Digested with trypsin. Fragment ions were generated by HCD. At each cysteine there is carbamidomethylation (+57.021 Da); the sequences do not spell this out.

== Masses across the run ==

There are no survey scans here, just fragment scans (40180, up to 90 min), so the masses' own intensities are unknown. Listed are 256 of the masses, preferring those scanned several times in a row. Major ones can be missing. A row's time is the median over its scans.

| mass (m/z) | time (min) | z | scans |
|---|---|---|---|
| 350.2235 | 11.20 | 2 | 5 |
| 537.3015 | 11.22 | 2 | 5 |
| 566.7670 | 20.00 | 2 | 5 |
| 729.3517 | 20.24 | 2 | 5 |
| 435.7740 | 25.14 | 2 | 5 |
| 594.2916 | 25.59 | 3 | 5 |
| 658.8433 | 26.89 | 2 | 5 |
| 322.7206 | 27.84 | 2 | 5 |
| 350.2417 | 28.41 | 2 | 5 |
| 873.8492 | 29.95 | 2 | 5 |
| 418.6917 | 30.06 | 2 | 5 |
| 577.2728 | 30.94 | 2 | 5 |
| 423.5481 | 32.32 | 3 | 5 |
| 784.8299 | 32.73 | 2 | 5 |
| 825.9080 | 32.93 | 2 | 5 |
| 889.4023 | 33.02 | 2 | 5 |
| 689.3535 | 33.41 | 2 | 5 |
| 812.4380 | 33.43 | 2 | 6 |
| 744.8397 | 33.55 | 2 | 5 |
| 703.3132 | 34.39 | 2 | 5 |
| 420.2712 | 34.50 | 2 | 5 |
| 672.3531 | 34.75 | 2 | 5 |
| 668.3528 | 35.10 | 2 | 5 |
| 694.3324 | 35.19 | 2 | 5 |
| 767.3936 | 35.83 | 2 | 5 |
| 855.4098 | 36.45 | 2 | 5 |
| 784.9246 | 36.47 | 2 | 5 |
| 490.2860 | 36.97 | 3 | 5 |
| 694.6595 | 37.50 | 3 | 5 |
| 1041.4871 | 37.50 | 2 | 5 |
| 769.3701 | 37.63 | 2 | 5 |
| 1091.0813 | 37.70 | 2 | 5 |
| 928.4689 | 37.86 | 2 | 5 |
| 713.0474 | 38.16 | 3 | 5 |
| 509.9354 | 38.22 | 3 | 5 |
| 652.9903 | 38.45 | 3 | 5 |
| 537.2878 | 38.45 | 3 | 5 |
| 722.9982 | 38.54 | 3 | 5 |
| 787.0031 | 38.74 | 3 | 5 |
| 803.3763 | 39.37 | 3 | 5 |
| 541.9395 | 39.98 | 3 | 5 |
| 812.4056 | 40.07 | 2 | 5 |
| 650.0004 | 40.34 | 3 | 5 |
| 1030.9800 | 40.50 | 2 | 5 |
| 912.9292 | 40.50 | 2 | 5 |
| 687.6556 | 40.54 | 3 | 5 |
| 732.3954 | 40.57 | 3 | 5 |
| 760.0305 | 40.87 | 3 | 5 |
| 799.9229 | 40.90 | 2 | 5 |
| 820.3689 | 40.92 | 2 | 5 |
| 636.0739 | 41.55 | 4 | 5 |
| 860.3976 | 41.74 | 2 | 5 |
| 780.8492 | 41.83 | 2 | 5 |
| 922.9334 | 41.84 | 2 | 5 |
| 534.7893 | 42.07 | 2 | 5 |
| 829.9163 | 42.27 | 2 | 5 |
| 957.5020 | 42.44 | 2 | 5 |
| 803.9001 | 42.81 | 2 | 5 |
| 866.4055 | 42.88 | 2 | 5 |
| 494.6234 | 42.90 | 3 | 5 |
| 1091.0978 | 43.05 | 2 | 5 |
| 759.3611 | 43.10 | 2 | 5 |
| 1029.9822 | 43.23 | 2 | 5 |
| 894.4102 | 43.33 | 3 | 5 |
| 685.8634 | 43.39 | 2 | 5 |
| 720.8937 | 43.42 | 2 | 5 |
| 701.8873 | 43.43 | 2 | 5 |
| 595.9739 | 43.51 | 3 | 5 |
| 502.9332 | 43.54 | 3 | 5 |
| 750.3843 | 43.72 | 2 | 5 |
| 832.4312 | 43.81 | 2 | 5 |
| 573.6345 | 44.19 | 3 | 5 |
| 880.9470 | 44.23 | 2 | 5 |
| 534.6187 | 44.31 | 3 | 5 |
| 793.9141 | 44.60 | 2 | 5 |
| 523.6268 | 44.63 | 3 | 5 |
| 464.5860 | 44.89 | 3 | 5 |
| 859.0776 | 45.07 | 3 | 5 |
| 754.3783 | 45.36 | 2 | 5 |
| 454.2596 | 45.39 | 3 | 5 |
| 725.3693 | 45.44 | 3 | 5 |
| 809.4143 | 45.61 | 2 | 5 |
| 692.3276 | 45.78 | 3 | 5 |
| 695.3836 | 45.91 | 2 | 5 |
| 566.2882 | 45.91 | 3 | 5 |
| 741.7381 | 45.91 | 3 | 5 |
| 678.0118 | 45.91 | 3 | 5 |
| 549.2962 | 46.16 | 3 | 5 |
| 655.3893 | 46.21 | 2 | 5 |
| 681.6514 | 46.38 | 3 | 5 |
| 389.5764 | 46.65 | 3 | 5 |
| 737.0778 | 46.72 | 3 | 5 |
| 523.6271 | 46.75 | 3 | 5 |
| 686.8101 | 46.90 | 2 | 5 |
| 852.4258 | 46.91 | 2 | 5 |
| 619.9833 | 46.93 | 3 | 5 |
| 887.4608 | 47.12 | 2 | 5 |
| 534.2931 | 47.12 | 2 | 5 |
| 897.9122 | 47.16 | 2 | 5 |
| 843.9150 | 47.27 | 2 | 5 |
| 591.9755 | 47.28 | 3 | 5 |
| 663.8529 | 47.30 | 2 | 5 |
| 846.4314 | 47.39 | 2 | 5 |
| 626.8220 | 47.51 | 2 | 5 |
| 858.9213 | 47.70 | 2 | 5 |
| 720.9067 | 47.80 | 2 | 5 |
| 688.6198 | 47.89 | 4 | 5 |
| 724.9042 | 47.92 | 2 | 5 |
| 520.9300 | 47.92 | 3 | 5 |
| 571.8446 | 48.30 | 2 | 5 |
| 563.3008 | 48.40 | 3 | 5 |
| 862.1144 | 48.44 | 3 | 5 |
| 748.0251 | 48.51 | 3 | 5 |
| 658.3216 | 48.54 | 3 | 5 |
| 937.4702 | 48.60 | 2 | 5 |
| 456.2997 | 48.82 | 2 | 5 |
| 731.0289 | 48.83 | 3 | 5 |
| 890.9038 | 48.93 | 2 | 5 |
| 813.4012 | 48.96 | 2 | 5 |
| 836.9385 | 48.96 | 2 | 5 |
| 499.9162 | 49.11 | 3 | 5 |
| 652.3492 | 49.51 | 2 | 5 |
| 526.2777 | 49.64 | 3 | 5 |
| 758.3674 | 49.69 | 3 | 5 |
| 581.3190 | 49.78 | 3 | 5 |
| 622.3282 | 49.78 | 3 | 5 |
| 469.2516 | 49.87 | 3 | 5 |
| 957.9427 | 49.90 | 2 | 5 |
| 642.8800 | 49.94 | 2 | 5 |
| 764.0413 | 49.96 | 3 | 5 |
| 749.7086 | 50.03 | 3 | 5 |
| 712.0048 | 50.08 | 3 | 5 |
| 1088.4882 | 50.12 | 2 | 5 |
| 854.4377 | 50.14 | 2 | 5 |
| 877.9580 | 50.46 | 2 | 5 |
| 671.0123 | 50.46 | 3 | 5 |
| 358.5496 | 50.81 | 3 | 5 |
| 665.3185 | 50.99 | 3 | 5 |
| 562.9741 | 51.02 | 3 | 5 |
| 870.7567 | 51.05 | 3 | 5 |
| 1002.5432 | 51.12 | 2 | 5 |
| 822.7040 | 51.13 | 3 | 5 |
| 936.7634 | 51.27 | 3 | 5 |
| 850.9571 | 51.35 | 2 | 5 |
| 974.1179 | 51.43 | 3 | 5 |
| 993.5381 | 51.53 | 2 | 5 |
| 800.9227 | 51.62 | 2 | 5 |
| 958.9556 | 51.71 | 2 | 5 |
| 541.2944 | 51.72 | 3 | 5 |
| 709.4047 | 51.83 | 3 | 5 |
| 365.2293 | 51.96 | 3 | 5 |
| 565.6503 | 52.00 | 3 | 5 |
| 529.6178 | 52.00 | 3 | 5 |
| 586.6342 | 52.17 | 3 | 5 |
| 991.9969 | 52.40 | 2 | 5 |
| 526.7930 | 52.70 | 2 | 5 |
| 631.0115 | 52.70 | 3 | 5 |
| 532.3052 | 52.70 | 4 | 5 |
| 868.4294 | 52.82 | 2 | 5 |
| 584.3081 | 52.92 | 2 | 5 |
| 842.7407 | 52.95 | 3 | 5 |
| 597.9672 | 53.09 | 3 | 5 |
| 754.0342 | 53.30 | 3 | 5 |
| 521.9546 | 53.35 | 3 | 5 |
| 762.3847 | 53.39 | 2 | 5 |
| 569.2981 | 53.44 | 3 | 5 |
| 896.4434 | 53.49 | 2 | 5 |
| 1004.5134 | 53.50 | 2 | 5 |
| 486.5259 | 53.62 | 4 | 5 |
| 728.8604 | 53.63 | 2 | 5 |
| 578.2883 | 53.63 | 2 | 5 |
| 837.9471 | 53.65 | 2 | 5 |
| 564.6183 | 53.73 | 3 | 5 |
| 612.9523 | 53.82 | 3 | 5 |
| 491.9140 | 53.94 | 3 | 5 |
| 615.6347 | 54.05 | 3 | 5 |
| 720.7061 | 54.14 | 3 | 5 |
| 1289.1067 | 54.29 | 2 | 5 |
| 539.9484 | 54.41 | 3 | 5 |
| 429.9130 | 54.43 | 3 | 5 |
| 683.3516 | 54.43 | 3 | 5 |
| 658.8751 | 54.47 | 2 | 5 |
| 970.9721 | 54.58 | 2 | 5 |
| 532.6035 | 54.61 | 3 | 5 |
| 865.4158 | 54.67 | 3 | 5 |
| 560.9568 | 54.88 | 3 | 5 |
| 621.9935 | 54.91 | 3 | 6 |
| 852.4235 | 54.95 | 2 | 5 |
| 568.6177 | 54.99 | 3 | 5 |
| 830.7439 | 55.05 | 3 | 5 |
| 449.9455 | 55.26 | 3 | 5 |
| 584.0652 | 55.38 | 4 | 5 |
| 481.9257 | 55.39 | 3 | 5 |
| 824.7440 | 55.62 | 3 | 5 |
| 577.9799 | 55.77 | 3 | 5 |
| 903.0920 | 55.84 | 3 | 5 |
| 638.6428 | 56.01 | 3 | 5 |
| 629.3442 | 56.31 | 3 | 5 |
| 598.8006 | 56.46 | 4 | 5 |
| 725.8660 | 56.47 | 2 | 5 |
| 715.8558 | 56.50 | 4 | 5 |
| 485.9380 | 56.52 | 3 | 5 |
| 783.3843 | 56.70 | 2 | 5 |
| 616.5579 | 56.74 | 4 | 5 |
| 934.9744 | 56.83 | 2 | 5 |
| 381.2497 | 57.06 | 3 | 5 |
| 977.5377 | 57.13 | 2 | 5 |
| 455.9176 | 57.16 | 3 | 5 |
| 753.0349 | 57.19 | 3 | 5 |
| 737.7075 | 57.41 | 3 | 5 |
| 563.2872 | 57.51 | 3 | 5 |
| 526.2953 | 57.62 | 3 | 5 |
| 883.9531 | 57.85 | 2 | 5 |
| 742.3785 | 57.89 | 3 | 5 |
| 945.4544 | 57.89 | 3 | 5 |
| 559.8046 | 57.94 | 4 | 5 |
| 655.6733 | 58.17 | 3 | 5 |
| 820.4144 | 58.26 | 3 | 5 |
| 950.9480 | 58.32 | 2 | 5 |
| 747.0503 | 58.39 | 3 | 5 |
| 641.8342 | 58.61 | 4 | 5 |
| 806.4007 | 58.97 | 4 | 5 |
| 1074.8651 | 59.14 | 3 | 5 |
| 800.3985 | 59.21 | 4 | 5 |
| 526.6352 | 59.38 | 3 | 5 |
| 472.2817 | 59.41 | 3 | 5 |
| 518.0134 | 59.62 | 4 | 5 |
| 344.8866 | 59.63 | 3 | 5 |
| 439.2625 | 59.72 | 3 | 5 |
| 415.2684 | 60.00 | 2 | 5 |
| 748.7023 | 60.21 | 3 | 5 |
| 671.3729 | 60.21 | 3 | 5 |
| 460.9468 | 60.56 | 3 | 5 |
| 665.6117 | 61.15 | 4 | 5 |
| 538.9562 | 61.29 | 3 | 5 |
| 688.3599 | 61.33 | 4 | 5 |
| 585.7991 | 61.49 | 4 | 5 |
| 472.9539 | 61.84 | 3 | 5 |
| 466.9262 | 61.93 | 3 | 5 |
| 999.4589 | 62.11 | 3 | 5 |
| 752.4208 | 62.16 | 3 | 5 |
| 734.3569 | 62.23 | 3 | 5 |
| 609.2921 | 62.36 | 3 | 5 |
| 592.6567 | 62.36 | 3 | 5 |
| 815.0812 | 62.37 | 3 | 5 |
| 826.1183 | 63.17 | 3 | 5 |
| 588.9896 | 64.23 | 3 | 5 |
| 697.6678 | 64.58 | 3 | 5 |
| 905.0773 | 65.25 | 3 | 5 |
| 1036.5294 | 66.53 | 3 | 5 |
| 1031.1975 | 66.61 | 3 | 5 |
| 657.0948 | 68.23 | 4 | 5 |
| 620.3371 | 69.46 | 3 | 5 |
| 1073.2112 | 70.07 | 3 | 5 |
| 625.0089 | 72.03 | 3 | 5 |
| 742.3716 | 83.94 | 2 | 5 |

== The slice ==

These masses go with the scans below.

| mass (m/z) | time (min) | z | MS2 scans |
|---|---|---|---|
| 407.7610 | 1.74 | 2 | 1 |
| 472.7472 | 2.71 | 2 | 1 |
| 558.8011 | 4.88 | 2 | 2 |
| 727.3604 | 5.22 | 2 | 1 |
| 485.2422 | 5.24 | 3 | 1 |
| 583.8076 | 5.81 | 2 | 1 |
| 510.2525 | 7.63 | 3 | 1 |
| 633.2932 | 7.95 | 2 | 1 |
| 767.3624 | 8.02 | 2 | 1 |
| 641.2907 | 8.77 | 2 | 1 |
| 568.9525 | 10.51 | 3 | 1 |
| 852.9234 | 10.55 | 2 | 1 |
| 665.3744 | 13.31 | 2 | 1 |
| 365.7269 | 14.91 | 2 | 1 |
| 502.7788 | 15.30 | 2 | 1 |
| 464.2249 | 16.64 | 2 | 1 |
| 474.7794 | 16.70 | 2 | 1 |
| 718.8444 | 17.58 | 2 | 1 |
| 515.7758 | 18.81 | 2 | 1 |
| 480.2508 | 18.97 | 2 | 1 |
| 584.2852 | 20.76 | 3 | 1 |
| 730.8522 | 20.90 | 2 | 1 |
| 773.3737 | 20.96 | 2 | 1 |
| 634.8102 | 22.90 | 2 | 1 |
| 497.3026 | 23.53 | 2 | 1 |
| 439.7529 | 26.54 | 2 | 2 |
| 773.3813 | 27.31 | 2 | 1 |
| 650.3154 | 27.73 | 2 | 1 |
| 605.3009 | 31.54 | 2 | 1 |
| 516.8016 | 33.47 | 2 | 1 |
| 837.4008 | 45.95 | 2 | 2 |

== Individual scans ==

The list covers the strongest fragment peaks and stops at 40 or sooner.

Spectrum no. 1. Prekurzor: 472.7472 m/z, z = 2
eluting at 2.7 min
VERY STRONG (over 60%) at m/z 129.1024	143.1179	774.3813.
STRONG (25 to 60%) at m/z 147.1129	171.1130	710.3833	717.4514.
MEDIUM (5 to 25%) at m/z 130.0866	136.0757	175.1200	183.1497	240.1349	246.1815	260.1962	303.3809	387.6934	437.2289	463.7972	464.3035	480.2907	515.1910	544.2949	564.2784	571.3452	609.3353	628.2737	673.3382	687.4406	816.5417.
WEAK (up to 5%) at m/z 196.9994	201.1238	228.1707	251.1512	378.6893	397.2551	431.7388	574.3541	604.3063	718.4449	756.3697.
Peaks accounted for: 129.1024 = y1-H2O; 130.0866 = y1-NH3; 143.1179 = a2; 147.1129 = y1; 171.1130 = b2; 201.1238 = int VT; 251.1512 = int HL; 260.1962 = y2; 378.6893 = y6-H2O++; 387.6934 = y6++; 397.2551 = y3; 437.2289 = y7++; 480.2907 = y4-CH4SO; 515.1910 = int TEM[+15.9949]H; 544.2949 = y4; 609.3353 = y5-CH4SO; 673.3382 = y5; 710.3833 = y6-CH4SO; 756.3697 = y6-H2O; 774.3813 = y6
Leading candidate: AVTEM[+15.9949]HLK
Confidence: near certain, 99%

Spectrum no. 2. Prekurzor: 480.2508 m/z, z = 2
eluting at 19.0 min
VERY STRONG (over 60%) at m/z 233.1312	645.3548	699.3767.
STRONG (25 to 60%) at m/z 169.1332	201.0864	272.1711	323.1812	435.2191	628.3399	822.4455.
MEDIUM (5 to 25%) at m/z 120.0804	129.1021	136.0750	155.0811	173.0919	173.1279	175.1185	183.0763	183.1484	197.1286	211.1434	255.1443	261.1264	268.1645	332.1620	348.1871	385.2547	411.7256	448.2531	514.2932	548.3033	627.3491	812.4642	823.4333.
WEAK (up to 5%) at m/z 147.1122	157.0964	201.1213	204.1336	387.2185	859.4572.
Peaks accounted for: 175.1185 = y1; 197.1286 = b2-CH4SO; 233.1312 = a2; 255.1443 = y2-NH3; 261.1264 = b2; 268.1645 = b3-CH4SO; 272.1711 = y2; 332.1620 = b3; 385.2547 = y3; 448.2531 = precursor-CH4SO++; 514.2932 = y4; 628.3399 = y5; 699.3767 = y6; 812.4642 = y7
Leading candidate: M[+15.9949]LANEIPR
Confidence: near certain, 99%
Probable second peptide in the scan: EAIPLSGSGK (2+), giving 147.1122 = y1; 201.0864 = b2; 204.1336 = y2; 348.1871 = y4; 435.2191 = y5; 548.3033 = y6; 645.3548 = y7

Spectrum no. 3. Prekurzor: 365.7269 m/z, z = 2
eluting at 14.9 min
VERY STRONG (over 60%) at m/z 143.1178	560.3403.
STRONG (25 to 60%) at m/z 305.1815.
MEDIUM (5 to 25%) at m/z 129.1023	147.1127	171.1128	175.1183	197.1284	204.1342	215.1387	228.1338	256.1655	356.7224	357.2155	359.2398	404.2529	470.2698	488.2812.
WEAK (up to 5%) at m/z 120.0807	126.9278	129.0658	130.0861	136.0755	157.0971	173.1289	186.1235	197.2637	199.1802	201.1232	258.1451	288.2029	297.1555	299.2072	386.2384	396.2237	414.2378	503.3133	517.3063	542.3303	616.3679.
Peaks accounted for: 129.1023 = y1-H2O; 130.0861 = y1-NH3; 143.1178 = a2; 147.1127 = y1; 157.0971 = int GV; 171.1128 = b2; 173.1289 = int VT-CO; 186.1235 = y2-H2O; 201.1232 = int VT; 204.1342 = y2; 228.1338 = b3; 256.1655 = int GVV; 258.1451 = int VTG; 305.1815 = y3; 356.7224 = precursor-H2O++; 357.2155 = precursor-NH3++; 386.2384 = y4-H2O; 404.2529 = y4; 503.3133 = y5; 542.3303 = y6-H2O; 560.3403 = y6
Leading candidate: GLGVVTGK
Confidence: near certain, 99%

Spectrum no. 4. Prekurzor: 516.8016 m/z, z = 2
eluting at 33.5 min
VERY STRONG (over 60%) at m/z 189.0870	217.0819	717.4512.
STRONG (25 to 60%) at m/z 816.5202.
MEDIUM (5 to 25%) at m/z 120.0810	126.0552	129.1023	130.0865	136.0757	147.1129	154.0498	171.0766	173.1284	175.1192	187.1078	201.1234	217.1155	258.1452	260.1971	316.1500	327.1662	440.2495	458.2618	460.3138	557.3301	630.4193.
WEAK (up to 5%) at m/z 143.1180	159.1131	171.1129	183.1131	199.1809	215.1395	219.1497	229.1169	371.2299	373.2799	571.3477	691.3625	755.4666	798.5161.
Peaks accounted for: 129.1023 = y1-H2O; 130.0865 = y1-NH3; 143.1180 = int GI-CO; 147.1129 = y1; 159.1131 = int VS-CO; 171.1129 = int GI; 173.1284 = int IS-CO; 183.1131 = int IS-H2O; 187.1078 = int VS; 189.0870 = a2; 201.1234 = int IS; 217.0819 = b2; 229.1169 = int EV; 258.1452 = int SGI; 260.1971 = y2; 316.1500 = b3; 371.2299 = int GISL; 373.2799 = y3; 460.3138 = y4; 630.4193 = y6; 717.4512 = y7; 798.5161 = y8-H2O; 816.5202 = y8
Leading candidate: SEVSGISLIK
Confidence: near certain, 99%

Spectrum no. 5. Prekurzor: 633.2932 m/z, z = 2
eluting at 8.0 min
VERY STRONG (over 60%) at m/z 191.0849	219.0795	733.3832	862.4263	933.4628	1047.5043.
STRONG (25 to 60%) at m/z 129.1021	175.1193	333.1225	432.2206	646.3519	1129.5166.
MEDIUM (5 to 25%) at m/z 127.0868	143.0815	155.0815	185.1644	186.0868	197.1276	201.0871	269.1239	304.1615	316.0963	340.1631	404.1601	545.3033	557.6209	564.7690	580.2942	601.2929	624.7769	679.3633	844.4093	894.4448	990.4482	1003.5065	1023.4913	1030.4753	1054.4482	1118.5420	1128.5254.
Peaks accounted for: 155.0815 = b2-CH4SO; 175.1193 = y1; 186.0868 = int AN; 191.0849 = a2; 201.0871 = int AE; 219.0795 = b2; 269.1239 = b3-CH4SO; 304.1615 = y2; 316.0963 = b3-NH3; 333.1225 = b3; 340.1631 = b4-CH4SO; 404.1601 = b4; 432.2206 = y3; 545.3033 = y4; 601.2929 = precursor-CH4SO++; 624.7769 = precursor-NH3++; 646.3519 = y5; 733.3832 = y6; 844.4093 = y7-H2O; 862.4263 = y7; 933.4628 = y8; 1030.4753 = y9-NH3; 1047.5043 = y9; 1118.5420 = y10
Leading candidate: M[+15.9949]ANAESTIQER
Confidence: near certain, 99%

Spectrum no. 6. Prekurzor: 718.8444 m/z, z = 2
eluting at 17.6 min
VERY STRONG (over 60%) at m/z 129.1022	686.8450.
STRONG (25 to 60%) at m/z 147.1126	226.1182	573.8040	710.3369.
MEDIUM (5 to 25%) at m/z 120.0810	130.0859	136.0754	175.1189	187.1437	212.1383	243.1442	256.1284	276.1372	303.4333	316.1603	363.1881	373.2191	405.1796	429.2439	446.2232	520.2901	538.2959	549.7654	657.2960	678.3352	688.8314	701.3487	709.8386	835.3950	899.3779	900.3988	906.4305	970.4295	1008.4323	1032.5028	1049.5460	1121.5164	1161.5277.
Peaks accounted for: 120.0810 = immonium F; 129.1022 = y1-H2O; 130.0859 = y1-NH3; 147.1126 = y1; 363.1881 = y3; 446.2232 = y4-CH4SO; 520.2901 = b5-H2O; 538.2959 = b5; 549.7654 = y9++; 657.2960 = y5; 686.8450 = precursor-CH4SO++; 709.8386 = precursor-H2O++; 710.3369 = precursor-NH3++; 835.3950 = y7-CH4SO; 899.3779 = y7; 906.4305 = y8-CH4SO; 970.4295 = y8; 1161.5277 = b10
Leading candidate: [-17.0265]-QINKANQFM[+15.9949]SEK
Confidence: near certain, 99%

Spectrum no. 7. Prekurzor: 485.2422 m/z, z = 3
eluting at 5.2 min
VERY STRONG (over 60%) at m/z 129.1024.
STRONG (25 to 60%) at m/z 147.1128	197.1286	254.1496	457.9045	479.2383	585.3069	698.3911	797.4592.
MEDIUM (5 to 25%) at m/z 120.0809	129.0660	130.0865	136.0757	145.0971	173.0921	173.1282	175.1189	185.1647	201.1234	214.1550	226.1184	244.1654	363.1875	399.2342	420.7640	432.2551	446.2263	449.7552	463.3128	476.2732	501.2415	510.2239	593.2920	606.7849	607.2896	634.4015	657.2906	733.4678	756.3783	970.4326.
Relative to scan 6, the neutral mass is about 17.03 Da heavier. Shared peaks include scan 6's y1, y3, y5 and y8.
Peaks accounted for: 120.0809 = immonium F; 129.1024 = y1-H2O; 130.0865 = y1-NH3; 147.1128 = y1; 173.0921 = y3-H2O++; 214.1550 = a2; 363.1875 = y3; 446.2263 = y4-CH4SO; 479.2383 = precursor-H2O+++; 510.2239 = y4; 593.2920 = y5-CH4SO; 606.7849 = y10++; 607.2896 = y10++ 13C; 657.2906 = y5; 970.4326 = y8
Leading candidate: QINKANQFM[+15.9949]SEK
Confidence: near certain, 99%

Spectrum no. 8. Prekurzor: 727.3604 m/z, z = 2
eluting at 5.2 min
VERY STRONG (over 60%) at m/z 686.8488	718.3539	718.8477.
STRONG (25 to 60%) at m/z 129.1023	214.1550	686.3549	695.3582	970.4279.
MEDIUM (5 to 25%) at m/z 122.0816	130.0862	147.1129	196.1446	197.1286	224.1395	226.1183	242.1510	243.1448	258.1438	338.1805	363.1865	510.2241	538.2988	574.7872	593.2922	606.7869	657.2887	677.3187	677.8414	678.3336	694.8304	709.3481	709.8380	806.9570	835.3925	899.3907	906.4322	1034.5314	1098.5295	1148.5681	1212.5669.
The same neutral mass as scan 7, in a different charge state and at about the same time. Recurring here: scan 7's y1, y3, y4, y5, y8 and y10++.
Peaks accounted for: 129.1023 = y1-H2O; 130.0862 = y1-NH3; 147.1129 = y1; 214.1550 = a2; 224.1395 = b2-H2O; 242.1510 = b2; 243.1448 = int NK; 258.1438 = y2-H2O; 338.1805 = b3-H2O; 363.1865 = y3; 510.2241 = y4; 538.2988 = b5-NH3; 574.7872 = y10-CH4SO++; 593.2922 = y5-CH4SO; 606.7869 = y10++; 657.2887 = y5; 695.3582 = precursor-CH4SO++; 718.3539 = precursor-H2O++; 718.8477 = precursor-NH3++; 835.3925 = y7-CH4SO; 899.3907 = y7; 906.4322 = y8-CH4SO; 970.4279 = y8; 1034.5314 = y9-CH4SO; 1098.5295 = y9; 1148.5681 = y10-CH4SO; 1212.5669 = y10
Leading candidate: QINKANQFM[+15.9949]SEK
Confidence: near certain, 99%

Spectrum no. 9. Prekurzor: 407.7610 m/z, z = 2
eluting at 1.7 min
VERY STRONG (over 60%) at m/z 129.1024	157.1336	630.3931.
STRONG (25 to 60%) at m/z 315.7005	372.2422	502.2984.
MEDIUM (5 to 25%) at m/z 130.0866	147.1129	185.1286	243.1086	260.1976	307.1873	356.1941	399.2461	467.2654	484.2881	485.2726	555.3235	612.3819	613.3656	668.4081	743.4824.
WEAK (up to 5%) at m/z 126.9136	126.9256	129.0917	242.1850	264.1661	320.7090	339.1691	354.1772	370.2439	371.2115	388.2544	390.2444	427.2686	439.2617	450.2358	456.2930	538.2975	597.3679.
Peaks accounted for: 129.1024 = y1-H2O; 130.0866 = y1-NH3; 147.1129 = y1; 157.1336 = a2; 185.1286 = b2; 242.1850 = y2-H2O; 243.1086 = int NQ; 260.1976 = y2; 307.1873 = y5-NH3++; 315.7005 = y5++; 356.1941 = int NQI; 370.2439 = y3-H2O; 372.2422 = y6++; 388.2544 = y3; 399.2461 = precursor-NH3++; 427.2686 = b4; 484.2881 = y4-H2O; 485.2726 = y4-NH3; 502.2984 = y4; 538.2975 = b5-NH3; 555.3235 = b5; 613.3656 = y5-NH3; 630.3931 = y5; 668.4081 = b6; 743.4824 = y6
Leading candidate: ALKNQIK
Confidence: near certain, 99%

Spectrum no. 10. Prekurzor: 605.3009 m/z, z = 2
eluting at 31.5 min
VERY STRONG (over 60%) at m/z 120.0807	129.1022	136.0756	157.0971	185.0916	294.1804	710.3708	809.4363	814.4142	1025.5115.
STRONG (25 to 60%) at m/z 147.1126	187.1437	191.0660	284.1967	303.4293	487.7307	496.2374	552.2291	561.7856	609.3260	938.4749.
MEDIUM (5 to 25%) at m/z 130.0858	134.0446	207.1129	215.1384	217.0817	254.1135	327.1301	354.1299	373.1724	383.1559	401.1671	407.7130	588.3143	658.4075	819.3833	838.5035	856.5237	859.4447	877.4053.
Peaks accounted for: 120.0807 = immonium F; 129.1022 = y1-H2O; 130.0858 = y1-NH3; 147.1126 = y1; 157.0971 = a2; 185.0916 = b2; 187.1437 = int TL-CO; 215.1384 = int TL; 217.0817 = int SE; 254.1135 = b3-H2O; 294.1804 = y2; 373.1724 = a4; 383.1559 = b4-H2O; 401.1671 = b4; 496.2374 = y4; 561.7856 = y10++; 609.3260 = y5; 710.3708 = y6; 809.4363 = y7; 938.4749 = y8; 1025.5115 = y9
Leading candidate: SPSEVTLSDFK
Confidence: near certain, 99%

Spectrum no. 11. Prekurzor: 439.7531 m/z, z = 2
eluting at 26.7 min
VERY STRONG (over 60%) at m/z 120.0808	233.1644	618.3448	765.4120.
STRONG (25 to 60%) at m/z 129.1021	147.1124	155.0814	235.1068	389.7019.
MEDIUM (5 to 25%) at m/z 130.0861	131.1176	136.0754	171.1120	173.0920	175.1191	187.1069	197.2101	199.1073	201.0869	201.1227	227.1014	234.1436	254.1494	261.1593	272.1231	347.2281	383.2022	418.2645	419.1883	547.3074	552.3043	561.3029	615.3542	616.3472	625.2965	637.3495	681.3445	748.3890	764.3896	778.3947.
Peaks accounted for: 120.0808 = immonium F; 129.1021 = y1-H2O; 130.0861 = y1-NH3; 147.1124 = y1; 173.0920 = int AE-CO; 201.0869 = int AE; 201.1227 = y4-NH3++; 233.1644 = a2; 234.1436 = y2; 261.1593 = b2; 272.1231 = int AEA; 347.2281 = y3; 418.2645 = y4; 419.1883 = int FAEA; 547.3074 = y5; 618.3448 = y6; 748.3890 = y7-NH3; 765.4120 = y7
Leading candidate: IFAEALSK
Confidence: near certain, 99%

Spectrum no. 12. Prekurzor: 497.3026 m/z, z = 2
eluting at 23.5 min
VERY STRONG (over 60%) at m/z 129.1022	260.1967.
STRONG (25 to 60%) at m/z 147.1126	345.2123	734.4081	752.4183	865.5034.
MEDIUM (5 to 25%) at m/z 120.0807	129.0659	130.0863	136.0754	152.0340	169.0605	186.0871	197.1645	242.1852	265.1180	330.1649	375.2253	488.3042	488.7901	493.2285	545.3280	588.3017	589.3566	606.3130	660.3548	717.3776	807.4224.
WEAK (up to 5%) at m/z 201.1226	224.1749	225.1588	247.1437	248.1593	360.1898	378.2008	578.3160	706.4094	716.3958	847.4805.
Peaks accounted for: 129.1022 = y1-H2O; 130.0863 = y1-NH3; 136.0754 = immonium Y; 147.1126 = y1; 224.1749 = b2-H2O; 225.1588 = b2-NH3; 242.1852 = b2; 260.1967 = y2; 265.1180 = int YT; 330.1649 = int TLD; 360.1898 = int IYT-H2O; 375.2253 = y3; 378.2008 = int IYT; 488.3042 = y4; 488.7901 = precursor-NH3++; 493.2285 = int YTLD; 589.3566 = y5; 706.4094 = a6; 716.3958 = b6-H2O; 717.3776 = b6-NH3; 734.4081 = b6; 752.4183 = y6; 865.5034 = y7
Leading candidate: KIYTLDIK
Confidence: near certain, 99%

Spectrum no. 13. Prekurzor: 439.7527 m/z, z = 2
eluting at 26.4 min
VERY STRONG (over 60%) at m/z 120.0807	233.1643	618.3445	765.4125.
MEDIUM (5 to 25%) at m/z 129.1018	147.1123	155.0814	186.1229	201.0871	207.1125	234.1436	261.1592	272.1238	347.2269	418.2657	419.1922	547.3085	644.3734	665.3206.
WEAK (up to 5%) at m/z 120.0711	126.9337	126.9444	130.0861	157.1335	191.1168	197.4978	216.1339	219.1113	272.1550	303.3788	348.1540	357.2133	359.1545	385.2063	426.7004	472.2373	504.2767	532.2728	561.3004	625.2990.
Same precursor as scan 11 and at about the same time. Recurring here: that scan's b2, y1, y2, y3, y4, y5, y6 and y7.
Peaks accounted for: 120.0807 = immonium F; 129.1018 = y1-H2O; 130.0861 = y1-NH3; 147.1123 = y1; 191.1168 = int FA-CO; 201.0871 = int AE; 216.1339 = y2-H2O; 219.1113 = int FA; 233.1643 = a2; 234.1436 = y2; 261.1592 = b2; 272.1238 = int AEA; 347.2269 = y3; 348.1540 = int FAE; 385.2063 = int AEAL; 418.2657 = y4; 419.1922 = int FAEA; 504.2767 = a5; 532.2728 = b5; 547.3085 = y5; 618.3445 = y6; 765.4125 = y7
Leading candidate: IFAEALSK
Confidence: near certain, 99%

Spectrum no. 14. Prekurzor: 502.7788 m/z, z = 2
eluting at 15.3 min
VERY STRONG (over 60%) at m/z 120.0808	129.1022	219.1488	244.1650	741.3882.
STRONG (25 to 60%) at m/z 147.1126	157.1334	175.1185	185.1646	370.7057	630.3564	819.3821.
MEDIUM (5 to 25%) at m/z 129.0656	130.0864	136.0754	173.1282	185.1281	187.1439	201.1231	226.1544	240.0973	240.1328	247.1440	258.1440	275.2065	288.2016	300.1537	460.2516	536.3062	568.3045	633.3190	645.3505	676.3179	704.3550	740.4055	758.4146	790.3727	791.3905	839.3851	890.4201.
Peaks accounted for: 120.0808 = immonium F; 129.1022 = y1-H2O; 130.0864 = y1-NH3; 147.1126 = y1; 219.1488 = a2; 247.1440 = b2; 258.1440 = y2-NH3; 460.2516 = y4; 630.3564 = y6; 741.3882 = y7-NH3; 758.4146 = y7
Leading candidate: FVQGLGQQK
Confidence: near certain, 99%

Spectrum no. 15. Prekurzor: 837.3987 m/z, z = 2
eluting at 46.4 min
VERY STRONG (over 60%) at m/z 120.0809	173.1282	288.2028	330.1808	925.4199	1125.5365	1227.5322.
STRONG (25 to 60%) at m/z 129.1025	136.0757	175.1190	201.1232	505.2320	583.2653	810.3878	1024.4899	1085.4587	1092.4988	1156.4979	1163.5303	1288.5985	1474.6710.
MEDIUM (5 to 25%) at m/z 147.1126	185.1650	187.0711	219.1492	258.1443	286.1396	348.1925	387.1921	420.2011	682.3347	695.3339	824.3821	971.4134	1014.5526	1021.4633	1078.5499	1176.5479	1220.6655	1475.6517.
Peaks accounted for: 120.0809 = immonium F; 136.0757 = immonium Y; 173.1282 = a2; 175.1190 = y1; 201.1232 = b2; 288.2028 = y2; 330.1808 = b3-H2O; 348.1925 = b3; 695.3339 = y5; 824.3821 = y6; 971.4134 = y7; 1021.4633 = y8-CH4SO; 1085.4587 = y8; 1092.4988 = y9-CH4SO; 1156.4979 = y9; 1163.5303 = y10-CH4SO; 1227.5322 = y10
Leading candidate: LSFVAANM[+15.9949]EYEDIR
Confidence: near certain, 99%

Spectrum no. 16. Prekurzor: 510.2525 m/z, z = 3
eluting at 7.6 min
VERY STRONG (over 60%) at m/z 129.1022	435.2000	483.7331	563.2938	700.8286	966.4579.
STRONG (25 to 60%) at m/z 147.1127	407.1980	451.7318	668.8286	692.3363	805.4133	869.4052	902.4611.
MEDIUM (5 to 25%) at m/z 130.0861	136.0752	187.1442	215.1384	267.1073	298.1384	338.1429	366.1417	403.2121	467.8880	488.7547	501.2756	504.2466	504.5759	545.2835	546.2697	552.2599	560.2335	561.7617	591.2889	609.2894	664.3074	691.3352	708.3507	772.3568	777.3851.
Peaks accounted for: 129.1022 = y1-H2O; 130.0861 = y1-NH3; 136.0752 = immonium Y; 147.1127 = y1; 267.1073 = int EH; 298.1384 = int PAE; 338.1429 = int AEH; 435.2000 = y7++; 451.7318 = b8-H2O++; 483.7331 = y8++; 504.2466 = b9++; 504.5759 = precursor-NH3+++; 545.2835 = b5-H2O; 546.2697 = b5-NH3; 552.2599 = y9++; 560.2335 = int PPYSD; 561.7617 = b10++; 563.2938 = b5; 609.2894 = y5; 668.8286 = y12-CH4SO++; 700.8286 = y12++; 708.3507 = y6-CH4SO; 772.3568 = y6; 869.4052 = y7; 902.4611 = b8-H2O; 966.4579 = y8
Leading candidate: KPAEHPPYSDM[+15.9949]IK
Confidence: near certain, 99%

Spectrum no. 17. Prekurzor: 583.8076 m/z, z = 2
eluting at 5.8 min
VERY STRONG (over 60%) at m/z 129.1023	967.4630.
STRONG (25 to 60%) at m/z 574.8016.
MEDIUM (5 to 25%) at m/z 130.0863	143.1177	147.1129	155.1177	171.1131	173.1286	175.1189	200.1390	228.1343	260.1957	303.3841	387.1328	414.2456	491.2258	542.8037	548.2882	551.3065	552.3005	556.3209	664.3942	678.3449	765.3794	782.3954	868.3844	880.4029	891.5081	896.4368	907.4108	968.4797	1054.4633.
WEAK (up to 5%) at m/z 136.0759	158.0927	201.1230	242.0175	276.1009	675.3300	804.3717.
Peaks accounted for: 129.1023 = y1-H2O; 130.0863 = y1-NH3; 136.0759 = immonium Y; 147.1129 = y1; 200.1390 = b2; 260.1957 = y2; 548.2882 = y9++; 552.3005 = y4; 574.8016 = precursor-H2O++; 782.3954 = y6; 896.4368 = y7; 907.4108 = b8; 967.4630 = y8
Leading candidate: AKANTEYELK
Confidence: near certain, 99%

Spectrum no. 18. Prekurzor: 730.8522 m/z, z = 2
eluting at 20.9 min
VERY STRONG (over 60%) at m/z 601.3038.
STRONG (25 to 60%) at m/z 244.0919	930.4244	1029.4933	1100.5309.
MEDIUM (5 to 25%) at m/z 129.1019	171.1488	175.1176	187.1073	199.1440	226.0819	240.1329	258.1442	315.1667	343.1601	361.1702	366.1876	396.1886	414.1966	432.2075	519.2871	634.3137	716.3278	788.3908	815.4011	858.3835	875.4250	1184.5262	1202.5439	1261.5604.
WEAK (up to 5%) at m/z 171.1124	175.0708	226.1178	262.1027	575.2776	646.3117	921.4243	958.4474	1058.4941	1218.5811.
Peaks accounted for: 171.1124 = int VA; 175.0708 = b2; 175.1176 = y1; 187.1073 = int SV; 226.1178 = int PQ; 240.1329 = int SVA-H2O; 244.0919 = b3-H2O; 258.1442 = int SVA; 262.1027 = b3; 343.1601 = b4-H2O; 361.1702 = b4; 414.1966 = b5-H2O; 432.2075 = b5; 601.3038 = y5; 716.3278 = y6; 815.4011 = y7; 930.4244 = y8; 1029.4933 = y9; 1100.5309 = y10
Leading candidate: SSSVAVDVDPQSNR
Confidence: near certain, 99%

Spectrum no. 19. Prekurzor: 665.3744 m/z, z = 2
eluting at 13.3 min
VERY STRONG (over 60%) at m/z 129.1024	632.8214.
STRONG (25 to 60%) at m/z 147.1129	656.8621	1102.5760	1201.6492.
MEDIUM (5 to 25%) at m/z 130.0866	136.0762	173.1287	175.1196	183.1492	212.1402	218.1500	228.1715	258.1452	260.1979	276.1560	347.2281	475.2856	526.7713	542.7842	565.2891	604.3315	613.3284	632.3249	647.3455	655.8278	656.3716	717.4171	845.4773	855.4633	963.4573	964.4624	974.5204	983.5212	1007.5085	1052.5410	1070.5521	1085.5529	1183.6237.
Peaks accounted for: 129.1024 = y1-H2O; 130.0866 = y1-NH3; 147.1129 = y1; 228.1715 = b2; 260.1979 = y2; 347.2281 = y3; 475.2856 = y4; 526.7713 = b9-H2O++; 542.7842 = y9-H2O++; 604.3315 = y5; 613.3284 = b5; 656.3716 = precursor-H2O++; 656.8621 = precursor-NH3++; 717.4171 = y6; 845.4773 = y7; 855.4633 = b7; 974.5204 = y8; 983.5212 = b8; 1052.5410 = b9-H2O; 1070.5521 = b9; 1085.5529 = y9-NH3; 1102.5760 = y9; 1183.6237 = b10; 1201.6492 = y10
Leading candidate: KVQEQLEQSIK
Confidence: near certain, 99%

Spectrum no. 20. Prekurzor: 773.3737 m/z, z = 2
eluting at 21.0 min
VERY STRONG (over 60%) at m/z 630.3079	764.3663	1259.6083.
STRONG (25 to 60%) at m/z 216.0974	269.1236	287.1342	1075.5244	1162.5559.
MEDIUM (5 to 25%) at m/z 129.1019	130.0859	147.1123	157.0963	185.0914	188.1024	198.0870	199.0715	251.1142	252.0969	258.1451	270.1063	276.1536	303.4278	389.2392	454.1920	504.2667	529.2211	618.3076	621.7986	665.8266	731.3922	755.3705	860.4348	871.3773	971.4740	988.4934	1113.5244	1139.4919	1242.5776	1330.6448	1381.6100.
Peaks accounted for: 129.1019 = y1-H2O; 130.0859 = y1-NH3; 147.1123 = y1; 157.0963 = int PS-CO; 185.0914 = int PS; 188.1024 = a2; 198.0870 = b2-H2O; 199.0715 = b2-NH3; 216.0974 = b2; 258.1451 = y2-H2O; 269.1236 = b3-H2O; 270.1063 = b3-NH3; 276.1536 = y2; 287.1342 = b3; 389.2392 = y3; 454.1920 = b5-NH3; 504.2667 = y4; 529.2211 = int PSSQE; 618.3076 = y5; 621.7986 = y11-NH3++; 630.3079 = y11++; 665.8266 = y12++; 731.3922 = y6; 764.3663 = precursor-H2O++; 860.4348 = y7; 971.4740 = y8-NH3; 988.4934 = y8; 1075.5244 = y9; 1139.4919 = b11-H2O; 1162.5559 = y10; 1242.5776 = y11-NH3; 1259.6083 = y11; 1330.6448 = y12; 1381.6100 = b13-H2O
Leading candidate: QSAPSSQEINDLEK
Confidence: near certain, 99%

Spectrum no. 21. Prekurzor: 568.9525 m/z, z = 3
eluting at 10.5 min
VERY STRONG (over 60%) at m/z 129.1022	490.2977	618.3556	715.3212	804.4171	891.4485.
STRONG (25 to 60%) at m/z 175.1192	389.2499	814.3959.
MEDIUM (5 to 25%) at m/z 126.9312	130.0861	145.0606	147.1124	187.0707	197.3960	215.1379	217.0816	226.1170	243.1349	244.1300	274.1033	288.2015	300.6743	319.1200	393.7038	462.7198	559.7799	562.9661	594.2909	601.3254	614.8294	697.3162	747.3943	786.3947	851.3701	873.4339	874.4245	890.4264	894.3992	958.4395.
Peaks accounted for: 145.0606 = int SG; 175.1192 = y1; 187.0707 = int EG; 215.1379 = int TL; 244.1300 = int KD; 274.1033 = int SGE; 288.2015 = y2; 300.6743 = y5-H2O++; 389.2499 = y3; 393.7038 = y7-H2O++; 490.2977 = y4; 601.3254 = y5-NH3; 618.3556 = y5; 697.3162 = b7-H2O; 715.3212 = b7; 747.3943 = y6; 786.3947 = a8; 804.4171 = y7; 814.3959 = b8; 873.4339 = y8-H2O; 874.4245 = y8-NH3; 891.4485 = y8; 958.4395 = b10
Leading candidate: VKDEEGGVSGEQTTLR
Confidence: very likely, 95%

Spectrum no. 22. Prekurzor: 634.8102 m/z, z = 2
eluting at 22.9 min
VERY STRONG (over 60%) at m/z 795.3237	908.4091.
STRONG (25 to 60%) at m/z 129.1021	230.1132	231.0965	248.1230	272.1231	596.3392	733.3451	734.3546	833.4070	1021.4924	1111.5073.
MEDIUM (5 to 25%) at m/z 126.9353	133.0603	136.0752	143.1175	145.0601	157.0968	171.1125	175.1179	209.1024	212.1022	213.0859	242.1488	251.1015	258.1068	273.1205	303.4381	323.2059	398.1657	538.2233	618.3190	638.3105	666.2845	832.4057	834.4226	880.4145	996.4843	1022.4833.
Peaks accounted for: 209.1024 = b2; 230.1132 = y2-H2O; 231.0965 = y2-NH3; 242.1488 = int IQ; 248.1230 = y2; 258.1068 = int EQ; 272.1231 = int AEA; 398.1657 = b7++; 538.2233 = b5; 666.2845 = b6; 795.3237 = b7; 880.4145 = a8; 908.4091 = b8; 1021.4924 = b9
Leading candidate: HAEAEQELIQT
Confidence: near certain, 99%

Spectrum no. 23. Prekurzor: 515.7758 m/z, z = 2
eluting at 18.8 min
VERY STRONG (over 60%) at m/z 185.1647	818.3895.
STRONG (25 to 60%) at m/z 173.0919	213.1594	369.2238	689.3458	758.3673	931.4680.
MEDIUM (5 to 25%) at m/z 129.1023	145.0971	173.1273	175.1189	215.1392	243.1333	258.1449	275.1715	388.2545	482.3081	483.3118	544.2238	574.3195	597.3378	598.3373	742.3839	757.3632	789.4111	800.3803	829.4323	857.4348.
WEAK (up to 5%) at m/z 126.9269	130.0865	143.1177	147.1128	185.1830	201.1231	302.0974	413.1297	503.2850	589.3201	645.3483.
Peaks accounted for: 129.1023 = y1-H2O; 130.0865 = y1-NH3; 147.1128 = y1; 185.1647 = a2; 213.1594 = b2; 215.1392 = int LE-CO; 243.1333 = int LE; 258.1449 = y2-NH3; 275.1715 = y2; 302.0974 = int DAD; 388.2545 = y3; 503.2850 = y4; 574.3195 = y5; 689.3458 = y6; 800.3803 = y7-H2O; 818.3895 = y7; 931.4680 = y8
Leading candidate: VLEDADLQK
Confidence: near certain, 99%
Probable second peptide in the scan: TAVCDIPPR (2+), giving 173.0919 = b2; 175.1189 = y1; 369.2238 = y3; 482.3081 = y4; 597.3378 = y5; 757.3632 = y6

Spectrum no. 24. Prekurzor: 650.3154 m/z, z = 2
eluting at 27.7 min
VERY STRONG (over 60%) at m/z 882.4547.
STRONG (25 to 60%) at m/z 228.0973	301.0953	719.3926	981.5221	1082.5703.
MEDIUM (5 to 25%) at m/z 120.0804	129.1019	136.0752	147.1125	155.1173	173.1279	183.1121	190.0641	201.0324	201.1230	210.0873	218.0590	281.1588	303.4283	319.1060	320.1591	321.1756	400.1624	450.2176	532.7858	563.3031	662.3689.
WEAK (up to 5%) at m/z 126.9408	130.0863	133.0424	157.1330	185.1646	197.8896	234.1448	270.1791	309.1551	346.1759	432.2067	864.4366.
Peaks accounted for: 129.1019 = y1-H2O; 130.0863 = y1-NH3; 133.0424 = immonium C(cam); 136.0752 = immonium Y; 147.1125 = y1; 173.1279 = int TV-CO; 183.1121 = int TV-H2O; 190.0641 = a2; 201.1230 = int TV; 218.0590 = b2; 234.1448 = y2; 270.1791 = int GVI; 301.0953 = b3-H2O; 319.1060 = b3; 320.1591 = int VYG; 321.1756 = y3; 400.1624 = b4-H2O; 432.2067 = y4-H2O; 450.2176 = y4; 532.7858 = y10-H2O++; 563.3031 = y5; 662.3689 = y6; 719.3926 = y7; 864.4366 = y8-H2O; 882.4547 = y8; 981.5221 = y9; 1082.5703 = y10
Leading candidate: GCTVYGVIESSK
Confidence: near certain, 99%

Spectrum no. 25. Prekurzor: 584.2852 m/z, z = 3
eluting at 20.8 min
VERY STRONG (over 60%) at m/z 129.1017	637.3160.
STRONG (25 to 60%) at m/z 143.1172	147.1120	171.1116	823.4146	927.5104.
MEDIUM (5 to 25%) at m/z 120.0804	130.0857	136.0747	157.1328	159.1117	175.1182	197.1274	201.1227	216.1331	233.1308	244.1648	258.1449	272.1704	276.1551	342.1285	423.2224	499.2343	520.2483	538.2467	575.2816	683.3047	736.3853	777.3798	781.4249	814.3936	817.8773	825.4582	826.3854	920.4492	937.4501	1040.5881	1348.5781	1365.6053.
Peaks accounted for: 120.0804 = immonium F; 129.1017 = y1-H2O; 130.0857 = y1-NH3; 143.1172 = a2; 147.1120 = y1; 171.1116 = b2; 216.1331 = int SK; 258.1449 = b3; 276.1551 = y2; 342.1285 = int PDE; 423.2224 = y3; 499.2343 = b10-H2O++; 538.2467 = y4; 637.3160 = y5; 683.3047 = y12++; 736.3853 = y6; 814.3936 = b8; 817.8773 = y15-NH3++; 823.4146 = y7; 826.3854 = y15++; 937.4501 = y8; 1348.5781 = y12-NH3; 1365.6053 = y12
Leading candidate: VASKPDESNSVVDFEK
Confidence: very likely, 90%

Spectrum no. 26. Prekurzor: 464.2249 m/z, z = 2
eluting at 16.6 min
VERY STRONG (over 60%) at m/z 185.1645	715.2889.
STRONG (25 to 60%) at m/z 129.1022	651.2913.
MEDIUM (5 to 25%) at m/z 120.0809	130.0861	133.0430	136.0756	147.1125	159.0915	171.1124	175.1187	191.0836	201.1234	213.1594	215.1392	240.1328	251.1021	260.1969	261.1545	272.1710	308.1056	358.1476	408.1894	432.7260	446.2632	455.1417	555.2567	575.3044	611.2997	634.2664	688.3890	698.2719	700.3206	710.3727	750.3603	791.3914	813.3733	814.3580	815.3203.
Peaks accounted for: 120.0809 = immonium F; 129.1022 = y1-H2O; 130.0861 = y1-NH3; 133.0430 = immonium C(cam); 147.1125 = y1; 185.1645 = a2; 213.1594 = b2; 261.1545 = y2; 308.1056 = int CF; 358.1476 = y5++; 408.1894 = y3; 455.1417 = int CFM[+15.9949]; 555.2567 = y4; 651.2913 = y5-CH4SO; 715.2889 = y5; 750.3603 = y6-CH4SO; 814.3580 = y6
Leading candidate: LVCFM[+15.9949]NK
Confidence: near certain, 99%

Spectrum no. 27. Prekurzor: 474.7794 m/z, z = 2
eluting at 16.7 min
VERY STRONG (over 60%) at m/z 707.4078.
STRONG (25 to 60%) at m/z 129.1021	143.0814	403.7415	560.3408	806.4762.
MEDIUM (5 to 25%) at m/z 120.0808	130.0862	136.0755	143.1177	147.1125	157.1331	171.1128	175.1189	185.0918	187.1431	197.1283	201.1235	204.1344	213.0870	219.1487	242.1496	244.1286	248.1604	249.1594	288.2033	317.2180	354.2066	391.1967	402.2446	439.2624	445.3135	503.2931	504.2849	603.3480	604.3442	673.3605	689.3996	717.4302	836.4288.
Peaks accounted for: 120.0808 = immonium F; 129.1021 = y1-H2O; 130.0862 = y1-NH3; 143.0814 = b2; 143.1177 = int AV-CO; 147.1125 = y1; 171.1128 = int AV; 204.1344 = y2; 242.1496 = b3; 244.1286 = int DK; 317.2180 = y3; 354.2066 = y6++; 391.1967 = int FDK; 403.7415 = y7++; 439.2624 = y8++; 445.3135 = y4; 504.2849 = int FDKI; 560.3408 = y5; 689.3996 = y6-H2O; 707.4078 = y6; 806.4762 = y7
Leading candidate: AAVFDKIGK
Confidence: near certain, 99%

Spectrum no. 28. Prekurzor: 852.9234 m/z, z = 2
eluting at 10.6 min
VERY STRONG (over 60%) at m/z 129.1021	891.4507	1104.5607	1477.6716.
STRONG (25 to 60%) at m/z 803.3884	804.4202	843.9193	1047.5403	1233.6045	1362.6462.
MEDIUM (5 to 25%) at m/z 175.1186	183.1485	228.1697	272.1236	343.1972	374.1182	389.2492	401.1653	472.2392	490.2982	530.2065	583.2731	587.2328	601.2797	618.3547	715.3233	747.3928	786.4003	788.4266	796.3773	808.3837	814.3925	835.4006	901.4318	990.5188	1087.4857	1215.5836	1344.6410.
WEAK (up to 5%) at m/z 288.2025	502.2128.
The same neutral mass as scan 21, in a different charge state and at about the same time. The peaks in common include that scan's y1, y2, y3, y4, y5, y6, y7 and y8.
Peaks accounted for: 175.1186 = y1; 228.1697 = b2; 288.2025 = y2; 343.1972 = b3; 374.1182 = int DEE; 389.2492 = y3; 472.2392 = b4; 490.2982 = y4; 502.2128 = int KDEE; 583.2731 = b5-H2O; 601.2797 = b5; 618.3547 = y5; 715.3233 = b7; 747.3928 = y6; 786.4003 = a8; 796.3773 = b8-H2O; 803.3884 = y15++; 804.4202 = y7; 814.3925 = b8; 843.9193 = precursor-H2O++; 891.4507 = y8; 901.4318 = b9; 990.5188 = y9; 1047.5403 = y10; 1087.4857 = b11; 1104.5607 = y11; 1215.5836 = y12-H2O; 1233.6045 = y12; 1344.6410 = y13-H2O; 1362.6462 = y13; 1477.6716 = y14
Leading candidate: VKDEEGGVSGEQTTLR
Confidence: near certain, 99%

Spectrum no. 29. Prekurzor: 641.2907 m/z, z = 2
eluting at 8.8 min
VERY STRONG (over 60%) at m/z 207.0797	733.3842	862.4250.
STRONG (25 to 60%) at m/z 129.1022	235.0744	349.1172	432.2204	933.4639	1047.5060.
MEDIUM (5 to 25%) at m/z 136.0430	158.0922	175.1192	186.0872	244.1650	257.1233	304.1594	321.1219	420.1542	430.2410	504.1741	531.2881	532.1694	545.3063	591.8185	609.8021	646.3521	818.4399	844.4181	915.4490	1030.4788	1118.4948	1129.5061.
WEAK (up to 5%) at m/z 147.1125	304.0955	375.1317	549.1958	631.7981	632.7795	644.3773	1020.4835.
Compared with scan 5, this peptide measures about 16.00 Da heavier. Recurring here: that scan's y2, y3, y4, y5, y6, y7, y8 and y9. Moved by the same mass: that scan's b2 to 235.0744, b3 to 349.1172, b4 to 420.1542.
Peaks accounted for: 136.0430 = a1; 158.0922 = y1-NH3; 175.1192 = y1; 186.0872 = int AN; 207.0797 = a2; 235.0744 = b2; 257.1233 = int ANA; 304.1594 = y2; 321.1219 = a3; 349.1172 = b3; 420.1542 = b4; 432.2204 = y3; 532.1694 = b5-NH3; 545.3063 = y4; 549.1958 = b5; 632.7795 = precursor-NH3++; 646.3521 = y5; 733.3842 = y6; 844.4181 = y7-H2O; 862.4250 = y7; 915.4490 = y8-H2O; 933.4639 = y8; 1030.4788 = y9-NH3; 1047.5060 = y9
Leading candidate: M[+31.9898]ANAESTIQER
Confidence: very likely, 85%

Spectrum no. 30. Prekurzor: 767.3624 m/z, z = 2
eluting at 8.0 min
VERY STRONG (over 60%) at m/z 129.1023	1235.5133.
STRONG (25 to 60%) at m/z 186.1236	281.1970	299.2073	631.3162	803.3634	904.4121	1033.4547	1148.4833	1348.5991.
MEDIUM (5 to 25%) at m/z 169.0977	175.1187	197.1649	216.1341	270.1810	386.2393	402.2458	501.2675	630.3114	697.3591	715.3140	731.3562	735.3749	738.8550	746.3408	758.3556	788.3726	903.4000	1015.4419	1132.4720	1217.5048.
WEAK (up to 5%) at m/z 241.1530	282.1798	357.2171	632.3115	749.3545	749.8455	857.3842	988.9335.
Peaks accounted for: 169.0977 = b2-NH3; 175.1187 = y1; 186.1236 = b2; 281.1970 = b3-H2O; 282.1798 = b3-NH3; 299.2073 = b3; 386.2393 = b4; 402.2458 = y3; 501.2675 = b5; 630.3114 = b6; 631.3162 = y5; 731.3562 = b7; 738.8550 = y13++; 746.3408 = y6; 758.3556 = precursor-H2O++; 788.3726 = b8; 803.3634 = y7; 903.4000 = b9; 904.4121 = y8; 1015.4419 = y9-H2O; 1033.4547 = y9; 1132.4720 = b11; 1148.4833 = y10; 1217.5048 = y11-H2O; 1235.5133 = y11; 1348.5991 = y12
Leading candidate: GKLSDETGDNDNIR
Confidence: near certain, 99%

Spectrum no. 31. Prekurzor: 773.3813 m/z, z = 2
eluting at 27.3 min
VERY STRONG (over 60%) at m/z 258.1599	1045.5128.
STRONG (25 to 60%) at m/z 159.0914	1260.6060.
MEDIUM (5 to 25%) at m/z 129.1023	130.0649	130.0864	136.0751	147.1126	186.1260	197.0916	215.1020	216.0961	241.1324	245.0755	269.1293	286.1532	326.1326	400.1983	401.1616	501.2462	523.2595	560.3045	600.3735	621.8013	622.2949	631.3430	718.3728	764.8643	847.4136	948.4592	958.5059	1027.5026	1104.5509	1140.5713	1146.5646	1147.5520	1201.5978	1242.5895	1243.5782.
Peaks accounted for: 129.1023 = y1-H2O; 130.0864 = y1-NH3; 147.1126 = y1; 159.0914 = immonium W; 216.0961 = int NT; 258.1599 = a2; 286.1532 = b2; 400.1983 = b3; 501.2462 = b4; 523.2595 = y11++; 560.3045 = y6; 621.8013 = y13-H2O++; 622.2949 = y13-NH3++; 631.3430 = y7; 718.3728 = y8; 764.8643 = precursor-NH3++; 847.4136 = y9; 948.4592 = y10; 1027.5026 = y11-H2O; 1045.5128 = y11; 1146.5646 = y12; 1242.5895 = y13-H2O; 1243.5782 = y13-NH3; 1260.6060 = y13
Leading candidate: WVNTPTESAGGLGEK
Confidence: near certain, 99%

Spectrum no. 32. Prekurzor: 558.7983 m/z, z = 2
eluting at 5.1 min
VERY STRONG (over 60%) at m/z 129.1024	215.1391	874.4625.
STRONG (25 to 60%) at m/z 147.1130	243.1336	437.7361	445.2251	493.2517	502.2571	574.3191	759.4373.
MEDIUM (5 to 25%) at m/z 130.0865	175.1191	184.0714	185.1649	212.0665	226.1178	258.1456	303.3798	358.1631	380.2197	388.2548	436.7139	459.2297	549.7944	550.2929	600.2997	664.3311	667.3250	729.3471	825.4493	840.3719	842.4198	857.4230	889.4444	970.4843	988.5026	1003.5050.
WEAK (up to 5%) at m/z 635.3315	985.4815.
Peaks accounted for: 129.1024 = y1-H2O; 130.0865 = y1-NH3; 147.1130 = y1; 215.1391 = a2; 243.1336 = b2; 258.1456 = y2-NH3; 358.1631 = b3; 380.2197 = y7++; 388.2548 = y3; 437.7361 = y8++; 493.2517 = y9-H2O++; 502.2571 = y9++; 549.7944 = precursor-H2O++; 550.2929 = precursor-H2O++ 13C; 574.3191 = y5; 729.3471 = b7; 759.4373 = y7; 842.4198 = b8; 874.4625 = y8; 970.4843 = b9; 1003.5050 = y9
Leading candidate: LEDGKADLQK
Confidence: near certain, 99%

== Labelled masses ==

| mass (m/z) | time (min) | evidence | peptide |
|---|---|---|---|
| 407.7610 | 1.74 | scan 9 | ALKNQIK |
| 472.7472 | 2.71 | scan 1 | AVTEM[+15.9949]HLK |
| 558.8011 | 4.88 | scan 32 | LEDGKADLQK |
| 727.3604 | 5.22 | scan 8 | QINKANQFM[+15.9949]SEK |
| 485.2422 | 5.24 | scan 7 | QINKANQFM[+15.9949]SEK |
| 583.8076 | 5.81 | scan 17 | AKANTEYELK |
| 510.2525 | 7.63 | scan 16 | KPAEHPPYSDM[+15.9949]IK |
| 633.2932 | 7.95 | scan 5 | M[+15.9949]ANAESTIQER |
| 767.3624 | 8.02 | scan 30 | GKLSDETGDNDNIR |
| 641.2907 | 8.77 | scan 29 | M[+31.9898]ANAESTIQER |
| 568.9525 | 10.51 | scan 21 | VKDEEGGVSGEQTTLR |
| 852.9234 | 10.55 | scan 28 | VKDEEGGVSGEQTTLR |
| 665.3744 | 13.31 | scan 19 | KVQEQLEQSIK |
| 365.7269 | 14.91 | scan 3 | GLGVVTGK |
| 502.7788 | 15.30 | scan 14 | FVQGLGQQK |
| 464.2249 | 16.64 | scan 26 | LVCFM[+15.9949]NK |
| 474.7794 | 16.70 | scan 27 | AAVFDKIGK |
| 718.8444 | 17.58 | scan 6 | [-17.0265]-QINKANQFM[+15.9949]SEK |
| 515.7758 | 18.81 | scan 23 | VLEDADLQK |
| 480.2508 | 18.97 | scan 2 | M[+15.9949]LANEIPR |
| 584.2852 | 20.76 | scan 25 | VASKPDESNSVVDFEK |
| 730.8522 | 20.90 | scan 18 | SSSVAVDVDPQSNR |
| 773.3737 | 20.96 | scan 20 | QSAPSSQEINDLEK |
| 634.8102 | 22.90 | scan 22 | HAEAEQELIQT |
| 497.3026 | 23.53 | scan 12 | KIYTLDIK |
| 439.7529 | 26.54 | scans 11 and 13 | IFAEALSK |
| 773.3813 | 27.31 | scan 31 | WVNTPTESAGGLGEK |
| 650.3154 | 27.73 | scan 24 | GCTVYGVIESSK |
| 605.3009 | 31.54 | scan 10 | SPSEVTLSDFK |
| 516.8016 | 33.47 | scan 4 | SEVSGISLIK |
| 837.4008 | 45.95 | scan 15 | LSFVAANM[+15.9949]EYEDIR |